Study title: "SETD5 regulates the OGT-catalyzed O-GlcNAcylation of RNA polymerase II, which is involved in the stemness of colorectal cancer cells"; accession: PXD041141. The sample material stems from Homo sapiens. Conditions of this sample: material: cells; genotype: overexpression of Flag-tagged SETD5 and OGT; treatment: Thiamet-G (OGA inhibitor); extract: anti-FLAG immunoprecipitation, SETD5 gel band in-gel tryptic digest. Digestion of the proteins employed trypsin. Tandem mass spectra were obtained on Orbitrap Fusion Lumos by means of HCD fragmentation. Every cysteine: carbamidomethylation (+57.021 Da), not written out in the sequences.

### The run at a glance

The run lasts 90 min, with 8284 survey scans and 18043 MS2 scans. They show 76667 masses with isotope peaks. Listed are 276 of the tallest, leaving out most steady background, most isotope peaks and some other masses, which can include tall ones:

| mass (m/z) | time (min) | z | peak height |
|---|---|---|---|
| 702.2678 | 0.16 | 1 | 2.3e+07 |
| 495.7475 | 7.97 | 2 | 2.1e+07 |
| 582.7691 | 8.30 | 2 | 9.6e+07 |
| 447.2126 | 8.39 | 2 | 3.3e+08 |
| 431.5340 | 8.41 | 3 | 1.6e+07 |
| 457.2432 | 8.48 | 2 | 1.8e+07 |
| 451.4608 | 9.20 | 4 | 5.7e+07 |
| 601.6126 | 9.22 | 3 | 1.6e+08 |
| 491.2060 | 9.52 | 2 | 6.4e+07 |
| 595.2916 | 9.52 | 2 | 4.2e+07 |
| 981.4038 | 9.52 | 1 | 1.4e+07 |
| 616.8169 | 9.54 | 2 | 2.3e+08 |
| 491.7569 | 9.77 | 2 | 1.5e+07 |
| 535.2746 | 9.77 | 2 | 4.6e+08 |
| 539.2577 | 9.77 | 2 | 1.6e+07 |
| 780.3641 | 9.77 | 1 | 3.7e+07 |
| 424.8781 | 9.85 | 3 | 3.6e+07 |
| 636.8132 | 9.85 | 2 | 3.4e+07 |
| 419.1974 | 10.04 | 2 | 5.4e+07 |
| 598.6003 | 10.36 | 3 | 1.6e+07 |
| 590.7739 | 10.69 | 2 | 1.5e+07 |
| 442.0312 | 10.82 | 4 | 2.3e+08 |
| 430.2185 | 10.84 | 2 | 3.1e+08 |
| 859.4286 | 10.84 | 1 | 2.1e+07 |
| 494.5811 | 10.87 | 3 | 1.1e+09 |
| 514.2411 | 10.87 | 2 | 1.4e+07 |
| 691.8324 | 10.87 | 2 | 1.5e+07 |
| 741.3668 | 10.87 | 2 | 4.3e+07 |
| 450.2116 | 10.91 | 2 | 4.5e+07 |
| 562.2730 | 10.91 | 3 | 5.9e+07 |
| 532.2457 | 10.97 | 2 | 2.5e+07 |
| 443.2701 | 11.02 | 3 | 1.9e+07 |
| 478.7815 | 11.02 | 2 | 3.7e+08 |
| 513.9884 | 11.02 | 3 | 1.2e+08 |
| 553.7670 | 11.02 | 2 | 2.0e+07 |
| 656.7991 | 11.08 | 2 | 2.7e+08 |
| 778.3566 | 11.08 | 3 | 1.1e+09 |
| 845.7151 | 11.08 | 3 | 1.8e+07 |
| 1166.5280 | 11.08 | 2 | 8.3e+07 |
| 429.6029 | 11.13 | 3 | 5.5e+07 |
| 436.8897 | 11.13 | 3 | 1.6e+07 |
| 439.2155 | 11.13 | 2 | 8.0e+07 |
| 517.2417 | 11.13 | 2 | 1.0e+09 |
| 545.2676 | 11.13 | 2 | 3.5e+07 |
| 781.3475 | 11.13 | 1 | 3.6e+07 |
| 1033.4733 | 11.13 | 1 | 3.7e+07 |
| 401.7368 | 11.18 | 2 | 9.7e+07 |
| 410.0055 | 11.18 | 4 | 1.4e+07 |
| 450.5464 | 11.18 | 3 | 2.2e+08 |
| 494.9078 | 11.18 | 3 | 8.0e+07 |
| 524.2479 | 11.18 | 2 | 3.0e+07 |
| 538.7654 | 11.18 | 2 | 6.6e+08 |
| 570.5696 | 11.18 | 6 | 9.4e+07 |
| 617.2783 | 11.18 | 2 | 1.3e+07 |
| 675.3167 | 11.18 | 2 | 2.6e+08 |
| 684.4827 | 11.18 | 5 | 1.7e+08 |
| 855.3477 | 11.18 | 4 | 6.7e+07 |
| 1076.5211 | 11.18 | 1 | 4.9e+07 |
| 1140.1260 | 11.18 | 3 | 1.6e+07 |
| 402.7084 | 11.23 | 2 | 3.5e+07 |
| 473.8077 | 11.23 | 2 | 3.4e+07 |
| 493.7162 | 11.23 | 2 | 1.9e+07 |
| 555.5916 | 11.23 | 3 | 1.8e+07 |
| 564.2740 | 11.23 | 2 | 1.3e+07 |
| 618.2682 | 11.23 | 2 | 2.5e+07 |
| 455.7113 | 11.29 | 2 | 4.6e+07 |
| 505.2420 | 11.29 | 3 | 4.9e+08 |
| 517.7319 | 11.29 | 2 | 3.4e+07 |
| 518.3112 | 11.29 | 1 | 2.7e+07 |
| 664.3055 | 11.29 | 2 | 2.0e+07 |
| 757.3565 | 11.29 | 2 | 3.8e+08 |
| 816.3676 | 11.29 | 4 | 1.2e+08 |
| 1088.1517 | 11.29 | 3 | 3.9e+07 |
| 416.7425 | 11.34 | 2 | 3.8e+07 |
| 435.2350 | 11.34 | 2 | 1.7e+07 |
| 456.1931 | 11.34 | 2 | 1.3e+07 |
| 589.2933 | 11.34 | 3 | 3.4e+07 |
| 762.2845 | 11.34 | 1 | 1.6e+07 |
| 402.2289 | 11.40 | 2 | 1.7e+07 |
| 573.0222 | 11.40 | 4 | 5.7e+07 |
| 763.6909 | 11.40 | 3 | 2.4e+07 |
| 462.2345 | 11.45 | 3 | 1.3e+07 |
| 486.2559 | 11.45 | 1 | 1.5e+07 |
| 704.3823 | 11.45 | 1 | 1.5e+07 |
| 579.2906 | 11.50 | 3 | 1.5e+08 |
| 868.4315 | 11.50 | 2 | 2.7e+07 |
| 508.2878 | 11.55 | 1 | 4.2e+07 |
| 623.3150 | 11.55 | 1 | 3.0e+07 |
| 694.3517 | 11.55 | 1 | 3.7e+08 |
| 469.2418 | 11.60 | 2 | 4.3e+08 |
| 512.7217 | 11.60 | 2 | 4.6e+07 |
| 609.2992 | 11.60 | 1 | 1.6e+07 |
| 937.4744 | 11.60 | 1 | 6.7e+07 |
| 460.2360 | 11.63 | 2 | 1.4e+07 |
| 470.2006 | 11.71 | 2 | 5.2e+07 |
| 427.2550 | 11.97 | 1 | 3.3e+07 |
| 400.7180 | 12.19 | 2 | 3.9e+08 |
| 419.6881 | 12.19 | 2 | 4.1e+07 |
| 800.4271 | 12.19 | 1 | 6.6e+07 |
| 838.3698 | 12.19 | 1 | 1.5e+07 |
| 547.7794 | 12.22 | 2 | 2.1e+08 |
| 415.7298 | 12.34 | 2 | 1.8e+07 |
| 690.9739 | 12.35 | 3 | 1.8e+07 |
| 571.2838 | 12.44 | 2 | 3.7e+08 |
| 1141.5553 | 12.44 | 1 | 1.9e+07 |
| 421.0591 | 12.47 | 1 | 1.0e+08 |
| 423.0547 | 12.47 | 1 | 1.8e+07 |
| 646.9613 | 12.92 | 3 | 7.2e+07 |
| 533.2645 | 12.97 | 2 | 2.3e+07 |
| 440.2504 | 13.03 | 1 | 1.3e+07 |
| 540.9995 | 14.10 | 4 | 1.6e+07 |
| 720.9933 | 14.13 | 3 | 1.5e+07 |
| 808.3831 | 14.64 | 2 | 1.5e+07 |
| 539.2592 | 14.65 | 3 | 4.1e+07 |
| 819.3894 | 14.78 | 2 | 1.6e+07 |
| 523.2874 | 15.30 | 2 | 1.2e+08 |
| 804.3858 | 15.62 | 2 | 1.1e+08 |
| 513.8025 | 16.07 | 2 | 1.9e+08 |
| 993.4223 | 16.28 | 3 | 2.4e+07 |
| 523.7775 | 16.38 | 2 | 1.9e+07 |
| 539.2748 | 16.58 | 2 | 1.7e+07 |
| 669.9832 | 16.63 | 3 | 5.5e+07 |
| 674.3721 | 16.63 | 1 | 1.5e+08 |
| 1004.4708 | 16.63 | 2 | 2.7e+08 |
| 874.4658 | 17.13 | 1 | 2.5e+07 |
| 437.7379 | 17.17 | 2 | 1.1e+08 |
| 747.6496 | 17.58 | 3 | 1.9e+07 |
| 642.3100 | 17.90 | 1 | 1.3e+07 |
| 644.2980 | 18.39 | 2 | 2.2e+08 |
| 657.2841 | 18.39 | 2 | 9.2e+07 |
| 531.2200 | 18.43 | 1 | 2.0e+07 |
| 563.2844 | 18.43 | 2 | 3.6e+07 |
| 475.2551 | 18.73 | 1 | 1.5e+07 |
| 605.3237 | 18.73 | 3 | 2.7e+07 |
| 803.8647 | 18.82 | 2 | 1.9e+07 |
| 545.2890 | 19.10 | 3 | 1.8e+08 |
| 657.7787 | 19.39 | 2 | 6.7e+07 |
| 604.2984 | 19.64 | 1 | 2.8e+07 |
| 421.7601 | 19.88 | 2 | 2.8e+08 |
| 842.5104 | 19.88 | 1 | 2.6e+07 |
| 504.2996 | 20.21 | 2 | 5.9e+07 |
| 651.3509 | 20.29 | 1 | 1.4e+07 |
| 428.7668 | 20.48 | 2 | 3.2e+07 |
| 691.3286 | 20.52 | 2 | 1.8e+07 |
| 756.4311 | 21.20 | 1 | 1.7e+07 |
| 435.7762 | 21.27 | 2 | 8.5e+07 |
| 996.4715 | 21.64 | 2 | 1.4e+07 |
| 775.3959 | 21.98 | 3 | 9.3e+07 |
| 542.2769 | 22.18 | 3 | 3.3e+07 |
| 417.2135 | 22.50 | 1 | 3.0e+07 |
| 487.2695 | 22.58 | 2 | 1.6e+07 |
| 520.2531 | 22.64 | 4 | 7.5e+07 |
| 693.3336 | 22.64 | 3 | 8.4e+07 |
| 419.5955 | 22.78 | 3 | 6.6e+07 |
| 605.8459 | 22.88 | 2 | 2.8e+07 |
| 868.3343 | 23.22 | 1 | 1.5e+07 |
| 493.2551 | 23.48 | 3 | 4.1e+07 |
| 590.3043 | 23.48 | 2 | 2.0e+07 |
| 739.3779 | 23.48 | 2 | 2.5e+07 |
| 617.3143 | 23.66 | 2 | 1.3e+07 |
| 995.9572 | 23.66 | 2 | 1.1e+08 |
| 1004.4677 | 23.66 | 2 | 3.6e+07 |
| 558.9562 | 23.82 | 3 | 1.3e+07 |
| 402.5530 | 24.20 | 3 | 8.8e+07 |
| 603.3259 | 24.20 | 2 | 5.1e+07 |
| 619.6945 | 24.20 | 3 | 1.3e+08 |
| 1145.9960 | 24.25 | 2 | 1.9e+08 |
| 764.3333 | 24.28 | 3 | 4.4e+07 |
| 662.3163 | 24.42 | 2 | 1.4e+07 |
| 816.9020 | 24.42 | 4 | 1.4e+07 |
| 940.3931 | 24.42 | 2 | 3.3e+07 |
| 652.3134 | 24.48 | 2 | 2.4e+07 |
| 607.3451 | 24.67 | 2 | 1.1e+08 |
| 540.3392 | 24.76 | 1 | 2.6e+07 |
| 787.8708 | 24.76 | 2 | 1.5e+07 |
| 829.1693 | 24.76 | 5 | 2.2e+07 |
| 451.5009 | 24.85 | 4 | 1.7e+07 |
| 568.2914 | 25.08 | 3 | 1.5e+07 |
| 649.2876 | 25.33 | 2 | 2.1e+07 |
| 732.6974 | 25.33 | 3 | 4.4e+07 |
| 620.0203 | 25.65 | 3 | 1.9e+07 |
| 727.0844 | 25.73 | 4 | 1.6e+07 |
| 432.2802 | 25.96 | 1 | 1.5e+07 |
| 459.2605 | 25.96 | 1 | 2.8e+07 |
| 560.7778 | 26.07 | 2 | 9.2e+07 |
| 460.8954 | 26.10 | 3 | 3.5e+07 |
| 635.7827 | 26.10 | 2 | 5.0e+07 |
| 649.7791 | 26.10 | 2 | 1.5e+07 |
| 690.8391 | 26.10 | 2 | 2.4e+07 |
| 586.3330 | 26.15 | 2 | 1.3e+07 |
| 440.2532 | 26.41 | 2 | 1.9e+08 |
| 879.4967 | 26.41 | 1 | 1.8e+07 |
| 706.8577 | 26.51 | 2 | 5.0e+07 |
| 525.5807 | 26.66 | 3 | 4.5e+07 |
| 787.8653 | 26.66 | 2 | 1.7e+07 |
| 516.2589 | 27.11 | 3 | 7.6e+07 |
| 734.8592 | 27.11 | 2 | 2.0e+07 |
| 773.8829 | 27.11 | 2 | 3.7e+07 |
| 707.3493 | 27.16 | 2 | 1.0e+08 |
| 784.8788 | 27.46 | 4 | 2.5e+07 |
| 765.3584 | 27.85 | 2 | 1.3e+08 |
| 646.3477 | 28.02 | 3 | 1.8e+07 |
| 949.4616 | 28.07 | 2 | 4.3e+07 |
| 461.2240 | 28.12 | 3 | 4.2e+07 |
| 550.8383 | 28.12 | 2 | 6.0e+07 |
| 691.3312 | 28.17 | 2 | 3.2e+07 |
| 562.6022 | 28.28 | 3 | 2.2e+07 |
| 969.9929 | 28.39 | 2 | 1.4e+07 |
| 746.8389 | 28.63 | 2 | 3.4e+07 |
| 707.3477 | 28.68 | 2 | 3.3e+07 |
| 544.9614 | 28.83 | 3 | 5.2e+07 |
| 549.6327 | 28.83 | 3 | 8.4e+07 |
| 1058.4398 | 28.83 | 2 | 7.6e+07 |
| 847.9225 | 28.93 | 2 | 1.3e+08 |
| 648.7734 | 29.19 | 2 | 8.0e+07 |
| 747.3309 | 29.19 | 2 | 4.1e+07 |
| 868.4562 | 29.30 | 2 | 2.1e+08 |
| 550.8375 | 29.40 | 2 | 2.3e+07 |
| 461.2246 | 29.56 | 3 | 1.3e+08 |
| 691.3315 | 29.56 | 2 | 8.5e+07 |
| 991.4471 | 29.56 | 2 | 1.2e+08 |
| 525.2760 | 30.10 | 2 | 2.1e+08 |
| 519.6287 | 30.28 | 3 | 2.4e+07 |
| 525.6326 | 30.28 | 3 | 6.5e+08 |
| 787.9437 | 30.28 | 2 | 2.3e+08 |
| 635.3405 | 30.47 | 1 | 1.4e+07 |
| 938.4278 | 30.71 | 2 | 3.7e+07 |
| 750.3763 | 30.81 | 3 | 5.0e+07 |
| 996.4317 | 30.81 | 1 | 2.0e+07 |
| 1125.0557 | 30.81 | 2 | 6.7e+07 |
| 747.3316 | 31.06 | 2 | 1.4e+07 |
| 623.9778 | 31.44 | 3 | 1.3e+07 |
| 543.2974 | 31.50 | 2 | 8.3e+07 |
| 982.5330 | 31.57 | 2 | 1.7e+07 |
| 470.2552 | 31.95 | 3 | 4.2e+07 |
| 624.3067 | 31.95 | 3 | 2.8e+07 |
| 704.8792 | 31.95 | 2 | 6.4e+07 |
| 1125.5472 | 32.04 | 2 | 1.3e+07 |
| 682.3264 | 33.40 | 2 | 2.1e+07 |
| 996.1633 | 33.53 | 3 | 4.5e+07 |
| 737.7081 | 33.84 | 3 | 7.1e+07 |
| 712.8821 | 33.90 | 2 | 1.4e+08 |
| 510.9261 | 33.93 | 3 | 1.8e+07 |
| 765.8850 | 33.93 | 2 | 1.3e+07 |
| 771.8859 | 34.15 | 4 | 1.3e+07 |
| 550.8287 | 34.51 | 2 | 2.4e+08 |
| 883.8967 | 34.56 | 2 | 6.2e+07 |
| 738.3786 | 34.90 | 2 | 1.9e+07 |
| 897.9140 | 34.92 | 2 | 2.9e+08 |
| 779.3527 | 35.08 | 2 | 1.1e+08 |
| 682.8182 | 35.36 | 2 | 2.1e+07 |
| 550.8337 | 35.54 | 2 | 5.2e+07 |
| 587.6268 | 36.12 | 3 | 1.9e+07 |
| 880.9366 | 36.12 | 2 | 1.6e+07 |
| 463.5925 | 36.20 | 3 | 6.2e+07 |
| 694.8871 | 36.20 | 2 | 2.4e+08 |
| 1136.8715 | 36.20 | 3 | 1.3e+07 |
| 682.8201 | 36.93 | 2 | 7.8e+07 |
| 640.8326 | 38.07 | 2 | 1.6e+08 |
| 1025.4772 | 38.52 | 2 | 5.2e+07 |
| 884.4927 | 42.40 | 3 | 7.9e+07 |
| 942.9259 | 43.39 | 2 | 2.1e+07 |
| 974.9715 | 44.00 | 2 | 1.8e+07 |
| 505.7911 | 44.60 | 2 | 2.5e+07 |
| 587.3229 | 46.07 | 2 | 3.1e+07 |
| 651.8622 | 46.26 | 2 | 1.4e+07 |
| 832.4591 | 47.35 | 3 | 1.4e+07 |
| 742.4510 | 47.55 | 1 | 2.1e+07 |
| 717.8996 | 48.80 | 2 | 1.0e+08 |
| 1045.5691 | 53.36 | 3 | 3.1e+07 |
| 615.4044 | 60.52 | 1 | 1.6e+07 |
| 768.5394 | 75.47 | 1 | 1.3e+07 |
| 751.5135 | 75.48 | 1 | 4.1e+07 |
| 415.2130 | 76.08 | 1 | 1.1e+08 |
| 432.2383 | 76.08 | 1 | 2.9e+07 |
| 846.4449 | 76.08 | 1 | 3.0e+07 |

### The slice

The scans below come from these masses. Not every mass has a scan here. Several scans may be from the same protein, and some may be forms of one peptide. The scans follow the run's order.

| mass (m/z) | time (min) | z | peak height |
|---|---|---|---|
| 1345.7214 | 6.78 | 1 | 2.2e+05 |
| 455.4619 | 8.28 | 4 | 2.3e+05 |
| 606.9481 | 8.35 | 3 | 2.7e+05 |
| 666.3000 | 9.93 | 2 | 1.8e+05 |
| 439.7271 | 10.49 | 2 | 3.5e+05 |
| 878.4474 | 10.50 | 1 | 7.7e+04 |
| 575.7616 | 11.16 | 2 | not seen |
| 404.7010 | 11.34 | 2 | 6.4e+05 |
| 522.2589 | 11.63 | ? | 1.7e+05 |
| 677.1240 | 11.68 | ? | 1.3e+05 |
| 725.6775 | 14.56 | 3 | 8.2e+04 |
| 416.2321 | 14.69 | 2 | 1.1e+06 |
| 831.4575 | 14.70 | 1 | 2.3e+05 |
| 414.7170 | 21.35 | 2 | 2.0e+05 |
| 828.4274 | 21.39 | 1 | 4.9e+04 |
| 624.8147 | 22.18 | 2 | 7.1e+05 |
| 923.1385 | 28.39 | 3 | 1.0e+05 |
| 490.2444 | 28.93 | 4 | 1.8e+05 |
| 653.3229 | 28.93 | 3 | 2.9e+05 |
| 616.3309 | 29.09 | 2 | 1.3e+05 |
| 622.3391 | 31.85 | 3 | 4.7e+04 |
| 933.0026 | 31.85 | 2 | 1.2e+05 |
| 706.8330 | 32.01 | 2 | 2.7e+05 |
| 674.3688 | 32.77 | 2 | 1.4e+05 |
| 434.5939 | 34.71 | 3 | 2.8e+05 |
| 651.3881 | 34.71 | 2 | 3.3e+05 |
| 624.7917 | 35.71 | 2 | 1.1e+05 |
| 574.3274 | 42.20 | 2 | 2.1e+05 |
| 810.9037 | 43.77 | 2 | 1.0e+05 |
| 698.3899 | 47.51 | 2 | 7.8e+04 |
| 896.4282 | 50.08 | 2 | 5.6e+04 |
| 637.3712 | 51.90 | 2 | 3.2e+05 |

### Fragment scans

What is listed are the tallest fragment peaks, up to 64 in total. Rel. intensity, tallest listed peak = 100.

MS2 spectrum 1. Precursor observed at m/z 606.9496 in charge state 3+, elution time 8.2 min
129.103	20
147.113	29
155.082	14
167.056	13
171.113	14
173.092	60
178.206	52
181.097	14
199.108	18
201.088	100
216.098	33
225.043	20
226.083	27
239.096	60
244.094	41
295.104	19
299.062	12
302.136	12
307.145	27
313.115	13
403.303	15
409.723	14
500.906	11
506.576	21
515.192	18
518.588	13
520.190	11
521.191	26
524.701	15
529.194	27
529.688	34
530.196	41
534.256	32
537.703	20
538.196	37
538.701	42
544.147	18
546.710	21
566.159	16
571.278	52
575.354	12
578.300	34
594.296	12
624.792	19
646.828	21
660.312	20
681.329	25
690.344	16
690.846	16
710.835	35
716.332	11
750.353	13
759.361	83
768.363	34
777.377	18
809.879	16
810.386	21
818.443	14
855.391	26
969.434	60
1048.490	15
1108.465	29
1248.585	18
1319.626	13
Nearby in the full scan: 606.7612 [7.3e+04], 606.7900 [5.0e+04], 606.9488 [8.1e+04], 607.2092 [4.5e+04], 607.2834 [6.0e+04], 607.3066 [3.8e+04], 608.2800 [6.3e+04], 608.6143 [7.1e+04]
Candidate sequences: {"AETPTAAEDDNEGDKKK": "99%"}
From: Eukaryotic translation initiation factor 5B (EIF5B, O60841)
Matched peaks:
b2	201.088
y14(2+)	759.361
a2	173.092
b6	571.278
y13(2+)	710.835
y1	147.113
y15(2+) 13C	810.386
y14(3+)	506.576
y12(2+)	660.312
y1-18	129.103
y11(2+)	624.792
y11	1248.585
y15(2+)	809.879
y9	1048.490
y3	403.303
y7(2+)	409.723
y7	818.443
y12	1319.626
y14-18(2+)	750.353
b3	302.136
y5	575.354

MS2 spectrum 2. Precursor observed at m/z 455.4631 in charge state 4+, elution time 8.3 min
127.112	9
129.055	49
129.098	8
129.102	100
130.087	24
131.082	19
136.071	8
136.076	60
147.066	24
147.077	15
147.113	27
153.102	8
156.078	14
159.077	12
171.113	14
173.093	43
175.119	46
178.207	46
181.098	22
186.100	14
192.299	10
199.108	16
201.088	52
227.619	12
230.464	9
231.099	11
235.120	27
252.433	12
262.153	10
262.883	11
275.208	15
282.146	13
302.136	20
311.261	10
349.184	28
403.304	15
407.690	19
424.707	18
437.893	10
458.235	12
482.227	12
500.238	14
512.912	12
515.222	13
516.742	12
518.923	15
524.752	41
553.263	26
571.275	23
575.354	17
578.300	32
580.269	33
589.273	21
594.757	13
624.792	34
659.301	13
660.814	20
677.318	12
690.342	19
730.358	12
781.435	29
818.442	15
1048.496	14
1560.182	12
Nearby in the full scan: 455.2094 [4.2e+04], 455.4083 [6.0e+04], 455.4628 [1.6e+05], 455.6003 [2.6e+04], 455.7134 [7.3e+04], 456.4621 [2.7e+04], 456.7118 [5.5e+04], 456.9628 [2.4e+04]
Same neutral mass as scan 1, at another charge and at about the same time. Shared peaks include that scan's b3, b6, y1, y3, y5, y7, y9 and y11(2+).
Candidate sequences: {"AETPTAAEDDNEGDKKK": "99%"}
From: Eukaryotic translation initiation factor 5B (EIF5B, O60841)
Matched peaks:
y1-18	129.102
b2	201.088
a2	173.093
y9(2+)	524.752
y11(2+)	624.792
y10-18(2+)	580.269
y1	147.113
b6-18	553.263
y1-17	130.087
b6	571.275
y10(2+)	589.273
b3	302.136
y5	575.354
y2	275.208
y7	818.442
y3	403.304
y9	1048.496
b5	500.238
b5-18	482.227
y8-18(2+)	458.235

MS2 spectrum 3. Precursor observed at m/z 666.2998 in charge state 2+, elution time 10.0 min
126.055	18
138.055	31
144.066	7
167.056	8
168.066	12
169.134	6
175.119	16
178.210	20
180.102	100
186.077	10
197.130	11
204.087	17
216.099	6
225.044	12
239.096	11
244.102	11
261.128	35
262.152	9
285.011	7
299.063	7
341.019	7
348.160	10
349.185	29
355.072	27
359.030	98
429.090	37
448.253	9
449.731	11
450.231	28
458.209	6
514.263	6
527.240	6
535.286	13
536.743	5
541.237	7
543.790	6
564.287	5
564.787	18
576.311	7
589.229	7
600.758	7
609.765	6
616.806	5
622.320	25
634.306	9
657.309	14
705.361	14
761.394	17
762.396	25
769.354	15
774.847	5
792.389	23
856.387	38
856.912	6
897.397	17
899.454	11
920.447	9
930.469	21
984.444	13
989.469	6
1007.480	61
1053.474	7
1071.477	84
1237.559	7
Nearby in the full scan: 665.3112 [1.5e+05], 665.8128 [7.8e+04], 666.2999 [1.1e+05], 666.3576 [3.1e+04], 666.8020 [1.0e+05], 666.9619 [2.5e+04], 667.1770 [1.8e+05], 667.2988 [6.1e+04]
Candidate sequences: {"LM[Oxidation]SQSM[Oxidation]SSVSSR": "99%"}
From: RB1-inducible coiled-coil protein 1 (RB1CC1, Q8TDY2)
Matched peaks:
y10	1071.477
y10-64	1007.480
y8	856.387
b2	261.128
y3	349.185
y6	622.320
y8-64	792.389
y1	175.119
y7	769.354
y9	984.444
y5	535.286
b2-64	197.130
b3	348.160
y9-64	920.447
y4	448.253
prec-64(2+)	634.306
y2	262.152
y11-18(2+)	600.758
y10-18	1053.474
y10-18(2+)	527.240
b4-18	458.209
y11(2+)	609.765

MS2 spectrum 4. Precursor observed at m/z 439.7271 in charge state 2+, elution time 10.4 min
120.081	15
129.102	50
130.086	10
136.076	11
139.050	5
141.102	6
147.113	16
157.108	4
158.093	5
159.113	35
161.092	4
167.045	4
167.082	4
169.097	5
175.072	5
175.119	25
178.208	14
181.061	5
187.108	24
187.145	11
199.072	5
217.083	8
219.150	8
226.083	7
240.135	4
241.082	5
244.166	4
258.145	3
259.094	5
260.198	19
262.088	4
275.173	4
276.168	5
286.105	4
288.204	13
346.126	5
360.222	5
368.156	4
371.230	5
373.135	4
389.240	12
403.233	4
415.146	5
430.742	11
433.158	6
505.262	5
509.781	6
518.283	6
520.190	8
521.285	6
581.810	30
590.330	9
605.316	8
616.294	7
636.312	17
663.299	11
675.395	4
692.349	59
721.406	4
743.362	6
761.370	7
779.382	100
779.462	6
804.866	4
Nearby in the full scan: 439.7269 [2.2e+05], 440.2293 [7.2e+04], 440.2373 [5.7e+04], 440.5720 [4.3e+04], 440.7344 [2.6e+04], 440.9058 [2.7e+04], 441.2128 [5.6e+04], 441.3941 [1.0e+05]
Candidate sequences: {"VSSSEELK": "99%"}
From: E3 ISG15--protein ligase HERC5 (HERC5, Q9UII4)
Matched peaks:
y7	779.382
y6	692.349
y1-18	129.102
a2	159.113
b2	187.108
y2	260.198
y1	147.113
y3	389.240
y1-17	130.086
internal SE	217.083
y5	605.316
y7-18	761.370
internal SSEE	433.158
y4	518.283
internal SEE	346.126
internal EE	259.094
internal SE-18	199.072
b2-18	169.097
y3-18	371.230
internal SS	175.072
internal EE-18	241.082

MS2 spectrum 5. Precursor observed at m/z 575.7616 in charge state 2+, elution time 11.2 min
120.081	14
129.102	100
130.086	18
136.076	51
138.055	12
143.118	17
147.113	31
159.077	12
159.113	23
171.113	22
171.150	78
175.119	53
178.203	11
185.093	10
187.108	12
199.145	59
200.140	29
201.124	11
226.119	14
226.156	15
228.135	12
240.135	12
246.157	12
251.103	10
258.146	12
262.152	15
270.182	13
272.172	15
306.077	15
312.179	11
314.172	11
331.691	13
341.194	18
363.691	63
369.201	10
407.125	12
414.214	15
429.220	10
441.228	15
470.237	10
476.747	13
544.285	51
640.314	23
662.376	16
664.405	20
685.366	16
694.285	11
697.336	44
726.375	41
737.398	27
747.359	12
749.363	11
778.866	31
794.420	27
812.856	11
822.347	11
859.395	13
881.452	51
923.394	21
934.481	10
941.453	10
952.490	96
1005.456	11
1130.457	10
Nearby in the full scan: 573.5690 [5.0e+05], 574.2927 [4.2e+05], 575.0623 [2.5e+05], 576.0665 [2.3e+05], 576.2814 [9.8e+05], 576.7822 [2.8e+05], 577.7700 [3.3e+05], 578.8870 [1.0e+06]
Candidate sequences: not identified

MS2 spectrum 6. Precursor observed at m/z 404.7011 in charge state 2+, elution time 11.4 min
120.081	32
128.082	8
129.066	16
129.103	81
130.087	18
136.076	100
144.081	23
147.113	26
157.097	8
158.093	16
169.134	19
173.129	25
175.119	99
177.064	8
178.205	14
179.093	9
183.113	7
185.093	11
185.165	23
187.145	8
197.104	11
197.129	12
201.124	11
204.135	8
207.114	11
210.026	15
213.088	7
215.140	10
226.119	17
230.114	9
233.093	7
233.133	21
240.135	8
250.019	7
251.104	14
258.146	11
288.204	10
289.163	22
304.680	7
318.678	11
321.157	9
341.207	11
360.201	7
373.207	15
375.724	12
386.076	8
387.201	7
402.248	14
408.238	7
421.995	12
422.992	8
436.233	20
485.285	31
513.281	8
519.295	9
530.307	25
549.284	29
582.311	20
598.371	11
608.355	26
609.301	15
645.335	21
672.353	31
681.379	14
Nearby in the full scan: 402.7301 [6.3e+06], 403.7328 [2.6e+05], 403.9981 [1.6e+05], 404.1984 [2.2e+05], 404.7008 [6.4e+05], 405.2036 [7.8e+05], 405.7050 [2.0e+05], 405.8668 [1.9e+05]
Candidate sequences: {"YDQLGGR": "90%"}
From: WD repeat-containing protein 3 (WDR3, Q9UNX4)
Matched peaks:
imm. Y	136.076
y1	175.119
y5	530.307
y3	289.163
y6	645.335
y1-17	158.093
y4	402.248
a2	251.104
y5-17	513.281

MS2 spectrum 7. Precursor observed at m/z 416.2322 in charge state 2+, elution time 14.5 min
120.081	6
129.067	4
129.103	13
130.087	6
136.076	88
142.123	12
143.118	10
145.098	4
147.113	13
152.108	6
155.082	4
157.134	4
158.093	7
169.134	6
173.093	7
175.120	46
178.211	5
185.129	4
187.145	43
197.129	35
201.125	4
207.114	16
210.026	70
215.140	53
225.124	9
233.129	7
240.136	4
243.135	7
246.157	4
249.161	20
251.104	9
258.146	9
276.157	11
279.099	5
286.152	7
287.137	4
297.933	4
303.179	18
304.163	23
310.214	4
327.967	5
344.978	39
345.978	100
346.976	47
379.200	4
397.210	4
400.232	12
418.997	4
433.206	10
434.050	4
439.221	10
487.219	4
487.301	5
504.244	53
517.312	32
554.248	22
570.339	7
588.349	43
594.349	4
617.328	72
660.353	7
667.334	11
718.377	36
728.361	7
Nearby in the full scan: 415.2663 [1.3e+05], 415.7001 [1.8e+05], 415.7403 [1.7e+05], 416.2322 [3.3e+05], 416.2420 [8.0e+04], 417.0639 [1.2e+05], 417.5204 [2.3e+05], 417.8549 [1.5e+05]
Candidate sequences: {"LTIAEER": "95%"}
From: Small ribosomal subunit protein eS4, X isoform (RPS4X, P62701) (or a close relative)
Matched peaks:
y5	617.328
b2	215.140
y4	504.244
y1	175.120
a2	187.145
y6	718.377
b2-18	197.129
y2	304.163
y3	433.206
y2-18	286.152
y1-17	158.093
b3-18	310.214
y2-17	287.137
y4-17	487.219

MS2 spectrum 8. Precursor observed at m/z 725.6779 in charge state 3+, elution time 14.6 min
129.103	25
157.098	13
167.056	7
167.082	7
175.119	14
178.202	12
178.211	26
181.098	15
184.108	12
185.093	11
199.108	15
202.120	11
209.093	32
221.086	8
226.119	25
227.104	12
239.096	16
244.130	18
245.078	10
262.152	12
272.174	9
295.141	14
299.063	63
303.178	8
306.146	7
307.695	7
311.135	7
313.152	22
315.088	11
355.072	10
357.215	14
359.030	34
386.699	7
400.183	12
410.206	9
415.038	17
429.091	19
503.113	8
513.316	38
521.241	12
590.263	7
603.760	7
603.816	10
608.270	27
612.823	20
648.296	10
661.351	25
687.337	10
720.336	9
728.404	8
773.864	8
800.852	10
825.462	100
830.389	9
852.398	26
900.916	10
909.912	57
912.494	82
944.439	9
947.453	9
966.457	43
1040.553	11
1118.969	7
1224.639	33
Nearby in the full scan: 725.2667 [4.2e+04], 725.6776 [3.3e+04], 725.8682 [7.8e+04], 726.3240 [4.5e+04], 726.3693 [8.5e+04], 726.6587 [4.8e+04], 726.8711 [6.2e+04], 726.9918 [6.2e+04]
Candidate sequences: {"DKIDGTAEETEEREQATPR": "90%"}
From: Nuclear receptor corepressor 1 (NCOR1, O75376)
Matched peaks:
y16(2+)	909.912
y17(2+)	966.457
y15(2+)	852.398
b2-18	226.119
b2	244.130
b3	357.215
y1	175.119
b2-17	227.104
y18(3+)	687.337
y2	272.174
b8	830.389
Another precursor seems to contribute: EPPSQSPNTPLQR [z=2] - y2 303.178, y4 513.316, y6 728.404, y7 825.462, y8 912.494, y9 1040.553, y11 1224.639

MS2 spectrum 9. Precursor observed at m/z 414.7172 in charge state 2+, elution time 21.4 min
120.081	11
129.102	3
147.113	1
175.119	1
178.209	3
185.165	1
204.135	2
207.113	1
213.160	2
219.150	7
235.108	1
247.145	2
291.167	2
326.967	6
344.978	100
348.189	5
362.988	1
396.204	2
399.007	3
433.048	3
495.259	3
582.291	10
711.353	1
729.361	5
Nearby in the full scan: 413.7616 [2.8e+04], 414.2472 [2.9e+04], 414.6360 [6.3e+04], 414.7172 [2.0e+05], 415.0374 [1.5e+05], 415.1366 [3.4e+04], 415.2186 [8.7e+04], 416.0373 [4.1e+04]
Candidate sequences: {"VFSFGSGK": "99%"}
From: E3 ISG15--protein ligase HERC5 (HERC5, Q9UII4)
Matched peaks:
imm. F	120.081
y6	582.291
a2	219.150
y7	729.361
y4	348.189
y1-18	129.102
y5	495.259
y3	291.167
y2	204.135
b2	247.145
y1	147.113
y7-18	711.353

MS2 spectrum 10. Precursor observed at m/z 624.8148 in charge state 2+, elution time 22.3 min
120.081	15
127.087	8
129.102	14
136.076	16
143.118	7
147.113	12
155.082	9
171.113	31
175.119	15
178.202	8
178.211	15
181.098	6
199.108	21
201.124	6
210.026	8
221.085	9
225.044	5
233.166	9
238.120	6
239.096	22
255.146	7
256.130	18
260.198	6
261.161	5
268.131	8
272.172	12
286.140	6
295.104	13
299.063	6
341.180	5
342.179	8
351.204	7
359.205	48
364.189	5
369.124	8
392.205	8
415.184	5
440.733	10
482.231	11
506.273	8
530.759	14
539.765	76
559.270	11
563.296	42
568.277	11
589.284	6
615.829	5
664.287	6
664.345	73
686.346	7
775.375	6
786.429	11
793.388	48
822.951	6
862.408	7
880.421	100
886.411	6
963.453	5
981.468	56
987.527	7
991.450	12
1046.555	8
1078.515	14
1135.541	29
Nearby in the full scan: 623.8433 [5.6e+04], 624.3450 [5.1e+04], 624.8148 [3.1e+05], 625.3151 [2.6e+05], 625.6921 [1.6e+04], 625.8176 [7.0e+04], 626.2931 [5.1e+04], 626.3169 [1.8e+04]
Candidate sequences: none found

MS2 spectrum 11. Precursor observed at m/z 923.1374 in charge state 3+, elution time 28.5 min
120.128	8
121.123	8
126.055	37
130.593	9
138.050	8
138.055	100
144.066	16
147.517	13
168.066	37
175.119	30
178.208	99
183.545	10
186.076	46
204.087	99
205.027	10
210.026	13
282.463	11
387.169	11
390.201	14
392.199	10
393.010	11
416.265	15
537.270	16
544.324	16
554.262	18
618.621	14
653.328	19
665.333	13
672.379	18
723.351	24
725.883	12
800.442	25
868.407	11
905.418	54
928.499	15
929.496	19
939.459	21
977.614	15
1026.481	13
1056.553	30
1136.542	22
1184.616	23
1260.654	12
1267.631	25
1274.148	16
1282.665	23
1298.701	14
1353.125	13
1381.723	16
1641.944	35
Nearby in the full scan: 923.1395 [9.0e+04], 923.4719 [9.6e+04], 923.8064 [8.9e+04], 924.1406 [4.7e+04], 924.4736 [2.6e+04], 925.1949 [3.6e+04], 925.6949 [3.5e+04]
Candidate sequences: {"SSHLEVSQASQLLQQQQQQQLR and O-linked sugar of composition HexNAc1 (+203.079 Da), position not fixed by the fragments": "90%"}
From: Nuclear receptor corepressor 1 (NCOR1, O75376)
Matched peaks:
ox HexNAc fragment	138.055
ox HexNAc	204.087
ox HexNAc-H2O	186.076
ox HexNAc-2H2O	168.066
y1	175.119
y8	1056.553
y6	800.442
b12	1267.631
y9	1184.616
Y0(2+)	1282.665
b11-18	1136.542
b9	939.459
b6	653.328
y5	672.379
b5	554.262
ox HexNAc fragment	144.066
y4	544.324
y7	928.499
y3	416.265
b10	1026.481
b8	868.407

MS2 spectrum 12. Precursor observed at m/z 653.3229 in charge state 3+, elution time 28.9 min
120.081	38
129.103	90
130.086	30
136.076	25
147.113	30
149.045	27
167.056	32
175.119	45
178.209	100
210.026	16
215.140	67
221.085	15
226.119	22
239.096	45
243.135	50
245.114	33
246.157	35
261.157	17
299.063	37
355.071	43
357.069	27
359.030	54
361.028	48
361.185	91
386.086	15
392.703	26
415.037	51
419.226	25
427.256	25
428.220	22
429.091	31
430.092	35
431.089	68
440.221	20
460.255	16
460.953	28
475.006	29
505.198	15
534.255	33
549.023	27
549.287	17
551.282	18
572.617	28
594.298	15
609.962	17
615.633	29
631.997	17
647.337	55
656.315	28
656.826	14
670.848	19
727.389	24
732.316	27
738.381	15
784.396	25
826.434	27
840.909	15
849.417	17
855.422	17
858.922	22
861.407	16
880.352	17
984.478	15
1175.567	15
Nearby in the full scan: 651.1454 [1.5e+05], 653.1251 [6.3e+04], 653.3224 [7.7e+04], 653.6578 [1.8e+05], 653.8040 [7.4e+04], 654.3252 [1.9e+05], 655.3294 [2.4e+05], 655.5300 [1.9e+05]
Candidate sequences: {"LEM[Oxidation]DLKDLEAHIDSANK": "99%"}
From: Myosin-9 (MYH9, P35579)
Matched peaks:
y1-18	129.103
a2	215.140
y6	647.337
b2	243.135
y5	534.255
y1	147.113
y1-17	130.086
y16(3+)	615.633
y15(3+)	572.617
b11(2+)	656.315
y7(2+)	392.703
y4	419.226
y7	784.396
y13(2+)	727.389
y8(2+)	428.220
y12(2+)	670.848
y2	261.157
b15(2+)	849.417
prec-64(3+)	631.997
y10(2+)	549.287
b7	861.407
y9	984.478
b4	505.198

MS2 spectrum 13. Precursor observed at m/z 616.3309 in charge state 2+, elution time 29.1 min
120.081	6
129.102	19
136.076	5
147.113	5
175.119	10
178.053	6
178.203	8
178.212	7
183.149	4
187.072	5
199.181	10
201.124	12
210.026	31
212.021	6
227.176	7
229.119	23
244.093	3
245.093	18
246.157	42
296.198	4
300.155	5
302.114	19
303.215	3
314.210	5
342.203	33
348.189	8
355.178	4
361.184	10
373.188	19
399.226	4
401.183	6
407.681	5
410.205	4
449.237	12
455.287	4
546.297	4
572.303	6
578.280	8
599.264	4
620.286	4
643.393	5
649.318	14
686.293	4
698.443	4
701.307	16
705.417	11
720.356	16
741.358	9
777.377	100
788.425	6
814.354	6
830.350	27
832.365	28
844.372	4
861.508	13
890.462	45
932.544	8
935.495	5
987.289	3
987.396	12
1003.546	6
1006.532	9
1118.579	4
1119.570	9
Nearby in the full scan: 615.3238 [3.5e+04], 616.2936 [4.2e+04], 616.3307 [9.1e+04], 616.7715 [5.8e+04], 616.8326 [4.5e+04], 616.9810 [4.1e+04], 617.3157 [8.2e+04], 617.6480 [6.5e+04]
Candidate sequences: {"LDILGAAETGSGK": "99%"}
From: ATP-dependent RNA helicase DDX24 (DDX24, Q9GZR7)
Matched peaks:
y9	777.377
y10	890.462
b3	342.203
b2	229.119
y1-18	129.102
y8	720.356
y7	649.318
a2	201.124
y5	449.237
y6	578.280
y4	348.189
y11	1003.546
a3	314.210
y1	147.113
y12	1118.579
internal DILG	399.226
b4	455.287

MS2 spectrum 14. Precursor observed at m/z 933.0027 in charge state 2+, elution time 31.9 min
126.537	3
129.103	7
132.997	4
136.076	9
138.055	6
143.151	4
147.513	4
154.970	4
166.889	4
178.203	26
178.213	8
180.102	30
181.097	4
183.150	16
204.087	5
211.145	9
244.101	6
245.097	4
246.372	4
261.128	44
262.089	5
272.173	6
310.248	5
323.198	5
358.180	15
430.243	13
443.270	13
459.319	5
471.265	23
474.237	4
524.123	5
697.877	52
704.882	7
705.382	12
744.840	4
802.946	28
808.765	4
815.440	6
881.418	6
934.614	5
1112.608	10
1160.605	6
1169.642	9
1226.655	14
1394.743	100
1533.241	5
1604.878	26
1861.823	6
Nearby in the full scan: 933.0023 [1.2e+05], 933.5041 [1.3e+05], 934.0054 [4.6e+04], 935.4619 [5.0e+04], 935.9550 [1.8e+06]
Candidate sequences: {"IM[Oxidation]PLPAGGPSISQGLPASR": "90%"}
From: Nuclear receptor corepressor 1 (NCOR1, O75376)
Matched peaks:
y15	1394.743
y15(2+)	697.877
b2	261.128
y17(2+)	802.946
y17	1604.878
b4	471.265
internal PL-28	183.150
b3	358.180
y13	1226.655
a4	443.270
y4	430.243
y11	1112.608
y12	1169.642
internal PL	211.145
y8	815.440
internal M[Oxidation]P	245.097

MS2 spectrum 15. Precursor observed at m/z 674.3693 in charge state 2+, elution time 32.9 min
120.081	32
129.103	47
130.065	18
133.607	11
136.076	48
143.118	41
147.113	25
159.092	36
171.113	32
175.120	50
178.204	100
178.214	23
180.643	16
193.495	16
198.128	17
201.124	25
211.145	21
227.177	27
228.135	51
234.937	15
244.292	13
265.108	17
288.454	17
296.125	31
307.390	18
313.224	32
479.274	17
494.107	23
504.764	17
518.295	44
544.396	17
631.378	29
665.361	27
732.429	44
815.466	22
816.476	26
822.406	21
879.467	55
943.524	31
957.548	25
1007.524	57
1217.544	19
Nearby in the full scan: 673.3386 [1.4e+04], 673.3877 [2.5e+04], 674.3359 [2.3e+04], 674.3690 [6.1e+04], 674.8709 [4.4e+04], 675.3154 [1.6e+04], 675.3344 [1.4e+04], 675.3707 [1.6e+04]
Candidate sequences: {"VAGLQM[Oxidation]TLTELR": "99%"}
From: Lysine-specific demethylase 5C (KDM5C, P41229)
Matched peaks:
y8	1007.524
y7	879.467
b3	228.135
y1	175.120
y6	732.429
y4	518.295
a2	143.118
b2	171.113
y8-64	943.524
y5	631.378
prec-18(2+)	665.361
y7-64	815.466

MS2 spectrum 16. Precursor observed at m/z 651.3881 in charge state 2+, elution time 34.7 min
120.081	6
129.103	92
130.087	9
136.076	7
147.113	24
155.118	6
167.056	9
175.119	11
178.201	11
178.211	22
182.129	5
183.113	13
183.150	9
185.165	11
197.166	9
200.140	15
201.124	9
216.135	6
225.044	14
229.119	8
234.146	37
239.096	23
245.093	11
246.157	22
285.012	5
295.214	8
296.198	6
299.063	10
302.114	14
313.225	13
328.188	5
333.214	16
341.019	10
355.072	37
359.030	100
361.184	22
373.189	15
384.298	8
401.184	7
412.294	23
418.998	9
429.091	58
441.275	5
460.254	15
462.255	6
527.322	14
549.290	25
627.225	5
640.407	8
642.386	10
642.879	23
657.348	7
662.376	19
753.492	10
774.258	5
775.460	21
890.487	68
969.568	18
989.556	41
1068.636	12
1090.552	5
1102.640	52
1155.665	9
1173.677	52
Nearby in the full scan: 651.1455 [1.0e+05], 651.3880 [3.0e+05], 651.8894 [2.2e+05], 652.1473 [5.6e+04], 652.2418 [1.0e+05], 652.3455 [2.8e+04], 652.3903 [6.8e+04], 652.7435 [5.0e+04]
Candidate sequences: {"KALVDILSEVSK": "99%"}
From: Myb-binding protein 1A (MYBBP1A, Q9BQG0)
Matched peaks:
y1-18	129.103
y8	890.487
y10	1102.640
y11	1173.677
y9	989.556
y2	234.146
y5	549.290
y1	147.113
prec-17(2+)	642.879
b4	412.294
y7	775.460
y6	662.376
b9	969.568
y3	333.214
b2	200.140
b5	527.322
b2-17	183.113
b3	313.225
b10	1068.636
b7	753.492
prec-18(2+)	642.386
y1-17	130.087
internal LS	201.124
b11	1155.665
a4	384.298
internal DI	229.119
b3-18	295.214
b6	640.407
y4	462.255
b3-17	296.198
y2-18	216.135
b2-18	182.129
internal LVDI	441.275
internal LVD	328.188

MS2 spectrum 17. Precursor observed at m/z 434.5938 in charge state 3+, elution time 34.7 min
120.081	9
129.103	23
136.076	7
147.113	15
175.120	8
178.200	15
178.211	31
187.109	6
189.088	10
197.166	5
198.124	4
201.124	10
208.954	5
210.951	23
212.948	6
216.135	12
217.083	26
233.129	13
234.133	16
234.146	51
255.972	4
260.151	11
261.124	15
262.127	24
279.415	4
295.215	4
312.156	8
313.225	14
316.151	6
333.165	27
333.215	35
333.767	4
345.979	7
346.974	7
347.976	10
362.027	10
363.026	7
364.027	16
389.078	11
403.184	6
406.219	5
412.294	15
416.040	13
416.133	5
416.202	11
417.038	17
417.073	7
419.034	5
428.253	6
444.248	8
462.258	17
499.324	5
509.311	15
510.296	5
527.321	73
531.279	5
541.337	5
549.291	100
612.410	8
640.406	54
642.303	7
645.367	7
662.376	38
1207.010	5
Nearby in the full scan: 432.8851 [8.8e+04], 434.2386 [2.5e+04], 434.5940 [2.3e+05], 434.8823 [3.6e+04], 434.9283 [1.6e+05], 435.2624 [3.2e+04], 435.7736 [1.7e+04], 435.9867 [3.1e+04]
Same neutral mass as scan 16, in a different charge state and at about the same time. Shared peaks include that scan's b5, b6, y1, y2, y3, y4, y5 and y6.
Candidate sequences: {"KALVDILSEVSK": "99%"}
From: Myb-binding protein 1A (MYBBP1A, Q9BQG0)
Matched peaks:
y5	549.291
b5	527.321
b6	640.406
y2	234.146
y6	662.376
y3	333.215
internal SE	217.083
y1-18	129.103
y4	462.258
b4	412.294
y1	147.113
b5-18	509.311
b3	313.225
y2-18	216.135
internal LS	201.124
internal SE-28	189.088
a6	612.410
y4-18	444.248
internal SEV	316.151
internal VS	187.109
internal SEVS	403.184
a5	499.324
y5-18	531.279
b5-17	510.296
b3-18	295.215

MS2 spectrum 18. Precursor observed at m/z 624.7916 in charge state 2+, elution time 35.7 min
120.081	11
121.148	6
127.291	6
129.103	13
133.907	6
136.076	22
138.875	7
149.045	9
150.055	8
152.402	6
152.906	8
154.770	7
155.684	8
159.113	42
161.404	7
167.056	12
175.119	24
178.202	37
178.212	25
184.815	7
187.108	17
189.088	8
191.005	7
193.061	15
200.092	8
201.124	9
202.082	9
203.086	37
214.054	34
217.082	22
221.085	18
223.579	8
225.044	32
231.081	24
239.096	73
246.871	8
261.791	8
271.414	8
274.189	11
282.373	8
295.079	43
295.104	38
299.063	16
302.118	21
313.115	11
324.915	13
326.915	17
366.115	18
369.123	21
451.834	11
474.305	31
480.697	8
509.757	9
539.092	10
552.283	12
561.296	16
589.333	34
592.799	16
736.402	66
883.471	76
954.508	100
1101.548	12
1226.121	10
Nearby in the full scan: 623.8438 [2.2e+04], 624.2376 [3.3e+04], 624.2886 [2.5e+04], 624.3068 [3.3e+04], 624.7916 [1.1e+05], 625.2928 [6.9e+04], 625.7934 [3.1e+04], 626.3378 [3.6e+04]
Candidate sequences: {"M[Oxidation]M[Oxidation]AFFDSLVR": "99%"}
From: DDB1- and CUL4-associated factor 5 (DCAF5, Q96JK2)
Matched peaks:
y8	954.508
y7	883.471
y6	736.402
b2	295.079
y5	589.333
y4	474.305
b2-64	231.081
y1	175.119
b3-64	302.118
b3	366.115
prec-64(2+)	592.799
y9	1101.548
imm. F	120.081
y2	274.189

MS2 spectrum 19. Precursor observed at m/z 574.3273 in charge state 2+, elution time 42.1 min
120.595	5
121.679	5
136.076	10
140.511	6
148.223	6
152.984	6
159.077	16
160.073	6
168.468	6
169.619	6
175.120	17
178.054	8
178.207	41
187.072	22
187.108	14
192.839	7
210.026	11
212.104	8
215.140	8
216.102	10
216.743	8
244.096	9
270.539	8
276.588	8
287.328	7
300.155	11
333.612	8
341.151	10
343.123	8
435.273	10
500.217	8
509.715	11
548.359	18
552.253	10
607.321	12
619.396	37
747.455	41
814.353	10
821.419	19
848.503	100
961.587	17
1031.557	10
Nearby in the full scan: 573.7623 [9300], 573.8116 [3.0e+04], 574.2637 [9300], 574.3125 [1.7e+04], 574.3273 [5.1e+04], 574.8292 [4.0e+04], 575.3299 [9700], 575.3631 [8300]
Candidate sequences: {"DAITQALFLR": "99%"}
From: WD repeat-containing protein 3 (WDR3, Q9UNX4)
Matched peaks:
y7	848.503
y6	747.455
y5	619.396
b2	187.072
y4	548.359
y1	175.120
y8	961.587
a2	159.077
b3	300.155
y3	435.273
internal IT	215.140

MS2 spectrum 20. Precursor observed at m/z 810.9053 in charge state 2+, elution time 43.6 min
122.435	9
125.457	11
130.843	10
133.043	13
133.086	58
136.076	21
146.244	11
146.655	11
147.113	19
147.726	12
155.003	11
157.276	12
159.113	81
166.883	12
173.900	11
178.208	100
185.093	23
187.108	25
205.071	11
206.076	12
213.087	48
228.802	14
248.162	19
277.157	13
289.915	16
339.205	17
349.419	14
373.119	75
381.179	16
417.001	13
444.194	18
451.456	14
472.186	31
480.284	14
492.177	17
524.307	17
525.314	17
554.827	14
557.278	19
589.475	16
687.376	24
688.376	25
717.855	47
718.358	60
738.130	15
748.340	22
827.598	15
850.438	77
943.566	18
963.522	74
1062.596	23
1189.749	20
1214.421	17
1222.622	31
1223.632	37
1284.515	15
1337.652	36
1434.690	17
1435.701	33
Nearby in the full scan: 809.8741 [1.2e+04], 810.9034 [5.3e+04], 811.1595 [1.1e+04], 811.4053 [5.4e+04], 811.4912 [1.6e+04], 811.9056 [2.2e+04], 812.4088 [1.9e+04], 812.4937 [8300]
Candidate sequences: {"SVPDCVLYYYLTK": "99%"}
From: Nuclear receptor corepressor 1 (NCOR1, O75376)
Matched peaks:
a2	159.113
y6	850.438
internal PDC	373.119
y7	963.522
y11(2+) 13C	718.358
y11(2+)	717.855
y9 13C	1223.632
y10	1337.652
y9	1222.622
internal VPDC	472.186
b2	187.108
y5	687.376
y8	1062.596
internal PDCVLY	748.340
imm. Y	136.076
y1	147.113
y2	248.162
y11	1434.690
y4	524.307
b4-18	381.179
imm. C(cam)	133.043

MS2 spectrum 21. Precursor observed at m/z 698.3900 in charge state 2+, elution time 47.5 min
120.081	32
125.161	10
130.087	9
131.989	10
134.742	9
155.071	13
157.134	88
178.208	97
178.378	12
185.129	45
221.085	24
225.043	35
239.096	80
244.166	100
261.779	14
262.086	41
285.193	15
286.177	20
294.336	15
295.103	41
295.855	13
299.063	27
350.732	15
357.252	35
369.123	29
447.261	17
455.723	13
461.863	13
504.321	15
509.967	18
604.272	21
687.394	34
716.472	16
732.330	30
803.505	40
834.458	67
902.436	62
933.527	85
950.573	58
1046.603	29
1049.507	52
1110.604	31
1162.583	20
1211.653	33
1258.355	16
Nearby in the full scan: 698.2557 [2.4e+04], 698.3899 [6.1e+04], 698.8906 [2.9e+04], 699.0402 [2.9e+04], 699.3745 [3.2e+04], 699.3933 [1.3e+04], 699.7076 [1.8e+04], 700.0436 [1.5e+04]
Candidate sequences: {"ALTCFSVLFLPK": "99%"}
From: E3 ISG15--protein ligase HERC5 (HERC5, Q9UII4)
Matched peaks:
y2	244.166
a2	157.134
y8	950.573
b2	185.129
internal TC	262.086
y7	803.505
y3	357.252
y10	1211.653
imm. F	120.081
y9	1110.604
b3	286.177
internal FSVL	447.261
y6	716.472
y4	504.321
y1-17	130.087

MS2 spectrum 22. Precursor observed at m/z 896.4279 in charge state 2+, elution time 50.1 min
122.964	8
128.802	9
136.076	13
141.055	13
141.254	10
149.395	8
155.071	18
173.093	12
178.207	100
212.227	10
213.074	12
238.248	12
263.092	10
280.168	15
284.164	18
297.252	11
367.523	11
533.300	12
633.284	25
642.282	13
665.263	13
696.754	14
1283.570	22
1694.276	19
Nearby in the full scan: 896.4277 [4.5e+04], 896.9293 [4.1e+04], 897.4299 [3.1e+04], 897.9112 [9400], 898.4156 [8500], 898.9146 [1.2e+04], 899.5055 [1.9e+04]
Candidate sequences: unassigned

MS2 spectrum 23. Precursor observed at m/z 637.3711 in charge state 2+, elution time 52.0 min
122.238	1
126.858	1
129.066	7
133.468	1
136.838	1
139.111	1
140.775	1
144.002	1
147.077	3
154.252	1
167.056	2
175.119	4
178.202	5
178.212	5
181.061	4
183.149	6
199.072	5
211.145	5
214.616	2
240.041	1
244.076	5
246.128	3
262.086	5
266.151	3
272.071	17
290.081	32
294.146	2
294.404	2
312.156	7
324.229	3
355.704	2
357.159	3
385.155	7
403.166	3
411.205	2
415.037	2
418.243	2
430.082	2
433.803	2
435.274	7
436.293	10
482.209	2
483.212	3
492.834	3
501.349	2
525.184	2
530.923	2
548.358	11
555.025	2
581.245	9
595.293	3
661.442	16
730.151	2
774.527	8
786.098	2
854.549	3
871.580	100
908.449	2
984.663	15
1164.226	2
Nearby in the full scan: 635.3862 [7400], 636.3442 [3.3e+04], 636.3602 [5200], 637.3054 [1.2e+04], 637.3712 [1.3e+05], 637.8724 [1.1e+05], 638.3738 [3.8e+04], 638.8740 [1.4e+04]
Candidate sequences: {"ECLPLIIFLR": "99%"}
From: Small ribosomal subunit protein eS4, X isoform (RPS4X, P62701)
Matched peaks:
y7	871.580
b2	290.081
b2-18	272.071
y5	661.442
y8	984.663
y4	548.358
y7(2+)	436.293
y6	774.527
b3-18	385.155
y3	435.274
internal LP-28	183.149
a2	262.086
internal LP	211.145
y1	175.119
b3	403.166
y8(2+)	492.834
y7-17	854.549
internal LPL	324.229
b5-18	595.293
b4-18	482.209
y3-17	418.243

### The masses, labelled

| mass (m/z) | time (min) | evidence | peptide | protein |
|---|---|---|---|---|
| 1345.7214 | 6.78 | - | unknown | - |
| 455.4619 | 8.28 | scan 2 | AETPTAAEDDNEGDKKK | EIF5B |
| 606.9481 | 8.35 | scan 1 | AETPTAAEDDNEGDKKK | EIF5B |
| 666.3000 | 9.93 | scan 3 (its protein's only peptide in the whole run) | LM[Oxidation]SQSM[Oxidation]SSVSSR | RB1CC1 (rests on one peptide) |
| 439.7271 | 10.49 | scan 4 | VSSSEELK | HERC5 |
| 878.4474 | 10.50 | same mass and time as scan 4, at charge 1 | VSSSEELK | HERC5 |
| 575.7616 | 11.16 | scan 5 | unknown | - |
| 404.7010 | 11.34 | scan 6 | YDQLGGR | WDR3 |
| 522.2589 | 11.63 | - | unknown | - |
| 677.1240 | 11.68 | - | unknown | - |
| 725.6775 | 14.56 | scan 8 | DKIDGTAEETEEREQATPR | NCOR1 |
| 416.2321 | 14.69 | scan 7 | LTIAEER | RPS4X (or a close relative) |
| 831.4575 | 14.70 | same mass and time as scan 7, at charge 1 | LTIAEER | RPS4X (or a close relative) |
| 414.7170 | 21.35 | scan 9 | VFSFGSGK | HERC5 |
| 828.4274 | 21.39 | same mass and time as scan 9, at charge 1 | VFSFGSGK | HERC5 |
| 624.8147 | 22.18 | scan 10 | unknown | - |
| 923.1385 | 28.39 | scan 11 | SSHLEVSQASQLLQQQQQQQLR + O-linked sugar of composition HexNAc1 (+203.079 Da) (site open) | NCOR1 |
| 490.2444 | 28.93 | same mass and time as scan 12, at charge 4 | LEM[Oxidation]DLKDLEAHIDSANK | MYH9 |
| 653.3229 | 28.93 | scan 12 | LEM[Oxidation]DLKDLEAHIDSANK | MYH9 |
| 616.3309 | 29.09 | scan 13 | LDILGAAETGSGK | DDX24 |
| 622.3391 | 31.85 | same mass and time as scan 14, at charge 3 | IM[Oxidation]PLPAGGPSISQGLPASR | NCOR1 |
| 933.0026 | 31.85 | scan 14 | IM[Oxidation]PLPAGGPSISQGLPASR | NCOR1 |
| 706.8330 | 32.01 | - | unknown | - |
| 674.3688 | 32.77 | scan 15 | VAGLQM[Oxidation]TLTELR | KDM5C |
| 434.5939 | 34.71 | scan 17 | KALVDILSEVSK | MYBBP1A |
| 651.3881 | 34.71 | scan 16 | KALVDILSEVSK | MYBBP1A |
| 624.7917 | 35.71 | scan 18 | M[Oxidation]M[Oxidation]AFFDSLVR | DCAF5 |
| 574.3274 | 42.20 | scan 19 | DAITQALFLR | WDR3 |
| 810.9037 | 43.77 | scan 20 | SVPDCVLYYYLTK | NCOR1 |
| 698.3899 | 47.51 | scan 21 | ALTCFSVLFLPK | HERC5 |
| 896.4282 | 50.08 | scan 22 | unknown | - |
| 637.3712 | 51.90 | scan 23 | ECLPLIIFLR | RPS4X |

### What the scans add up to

- Scans 4, 9 and 21: 3 peptides of E3 ISG15--protein ligase HERC5 (HERC5, Q9UII4). These scans cover residues 317-324, 344-351 and 991-1002 of its 1024 residues.
- Scans 6 and 19: 2 peptides of WD repeat-containing protein 3 (WDR3, Q9UNX4). These scans cover residues 115-121 and 150-159 of its 943 residues.
- Scans 7 and 23: 2 peptides of Small ribosomal subunit protein eS4, X isoform (RPS4X, P62701). These scans cover residues 40-49 and 246-252 of its 263 residues. 1 of the peptides could also come from a close relative.
- Scans 8, 11, 14 and 20: 4 peptides of Nuclear receptor corepressor 1 (NCOR1, O75376). These scans cover residues 45-66, 470-482, 552-570 and 1795-1813 of its 2440 residues.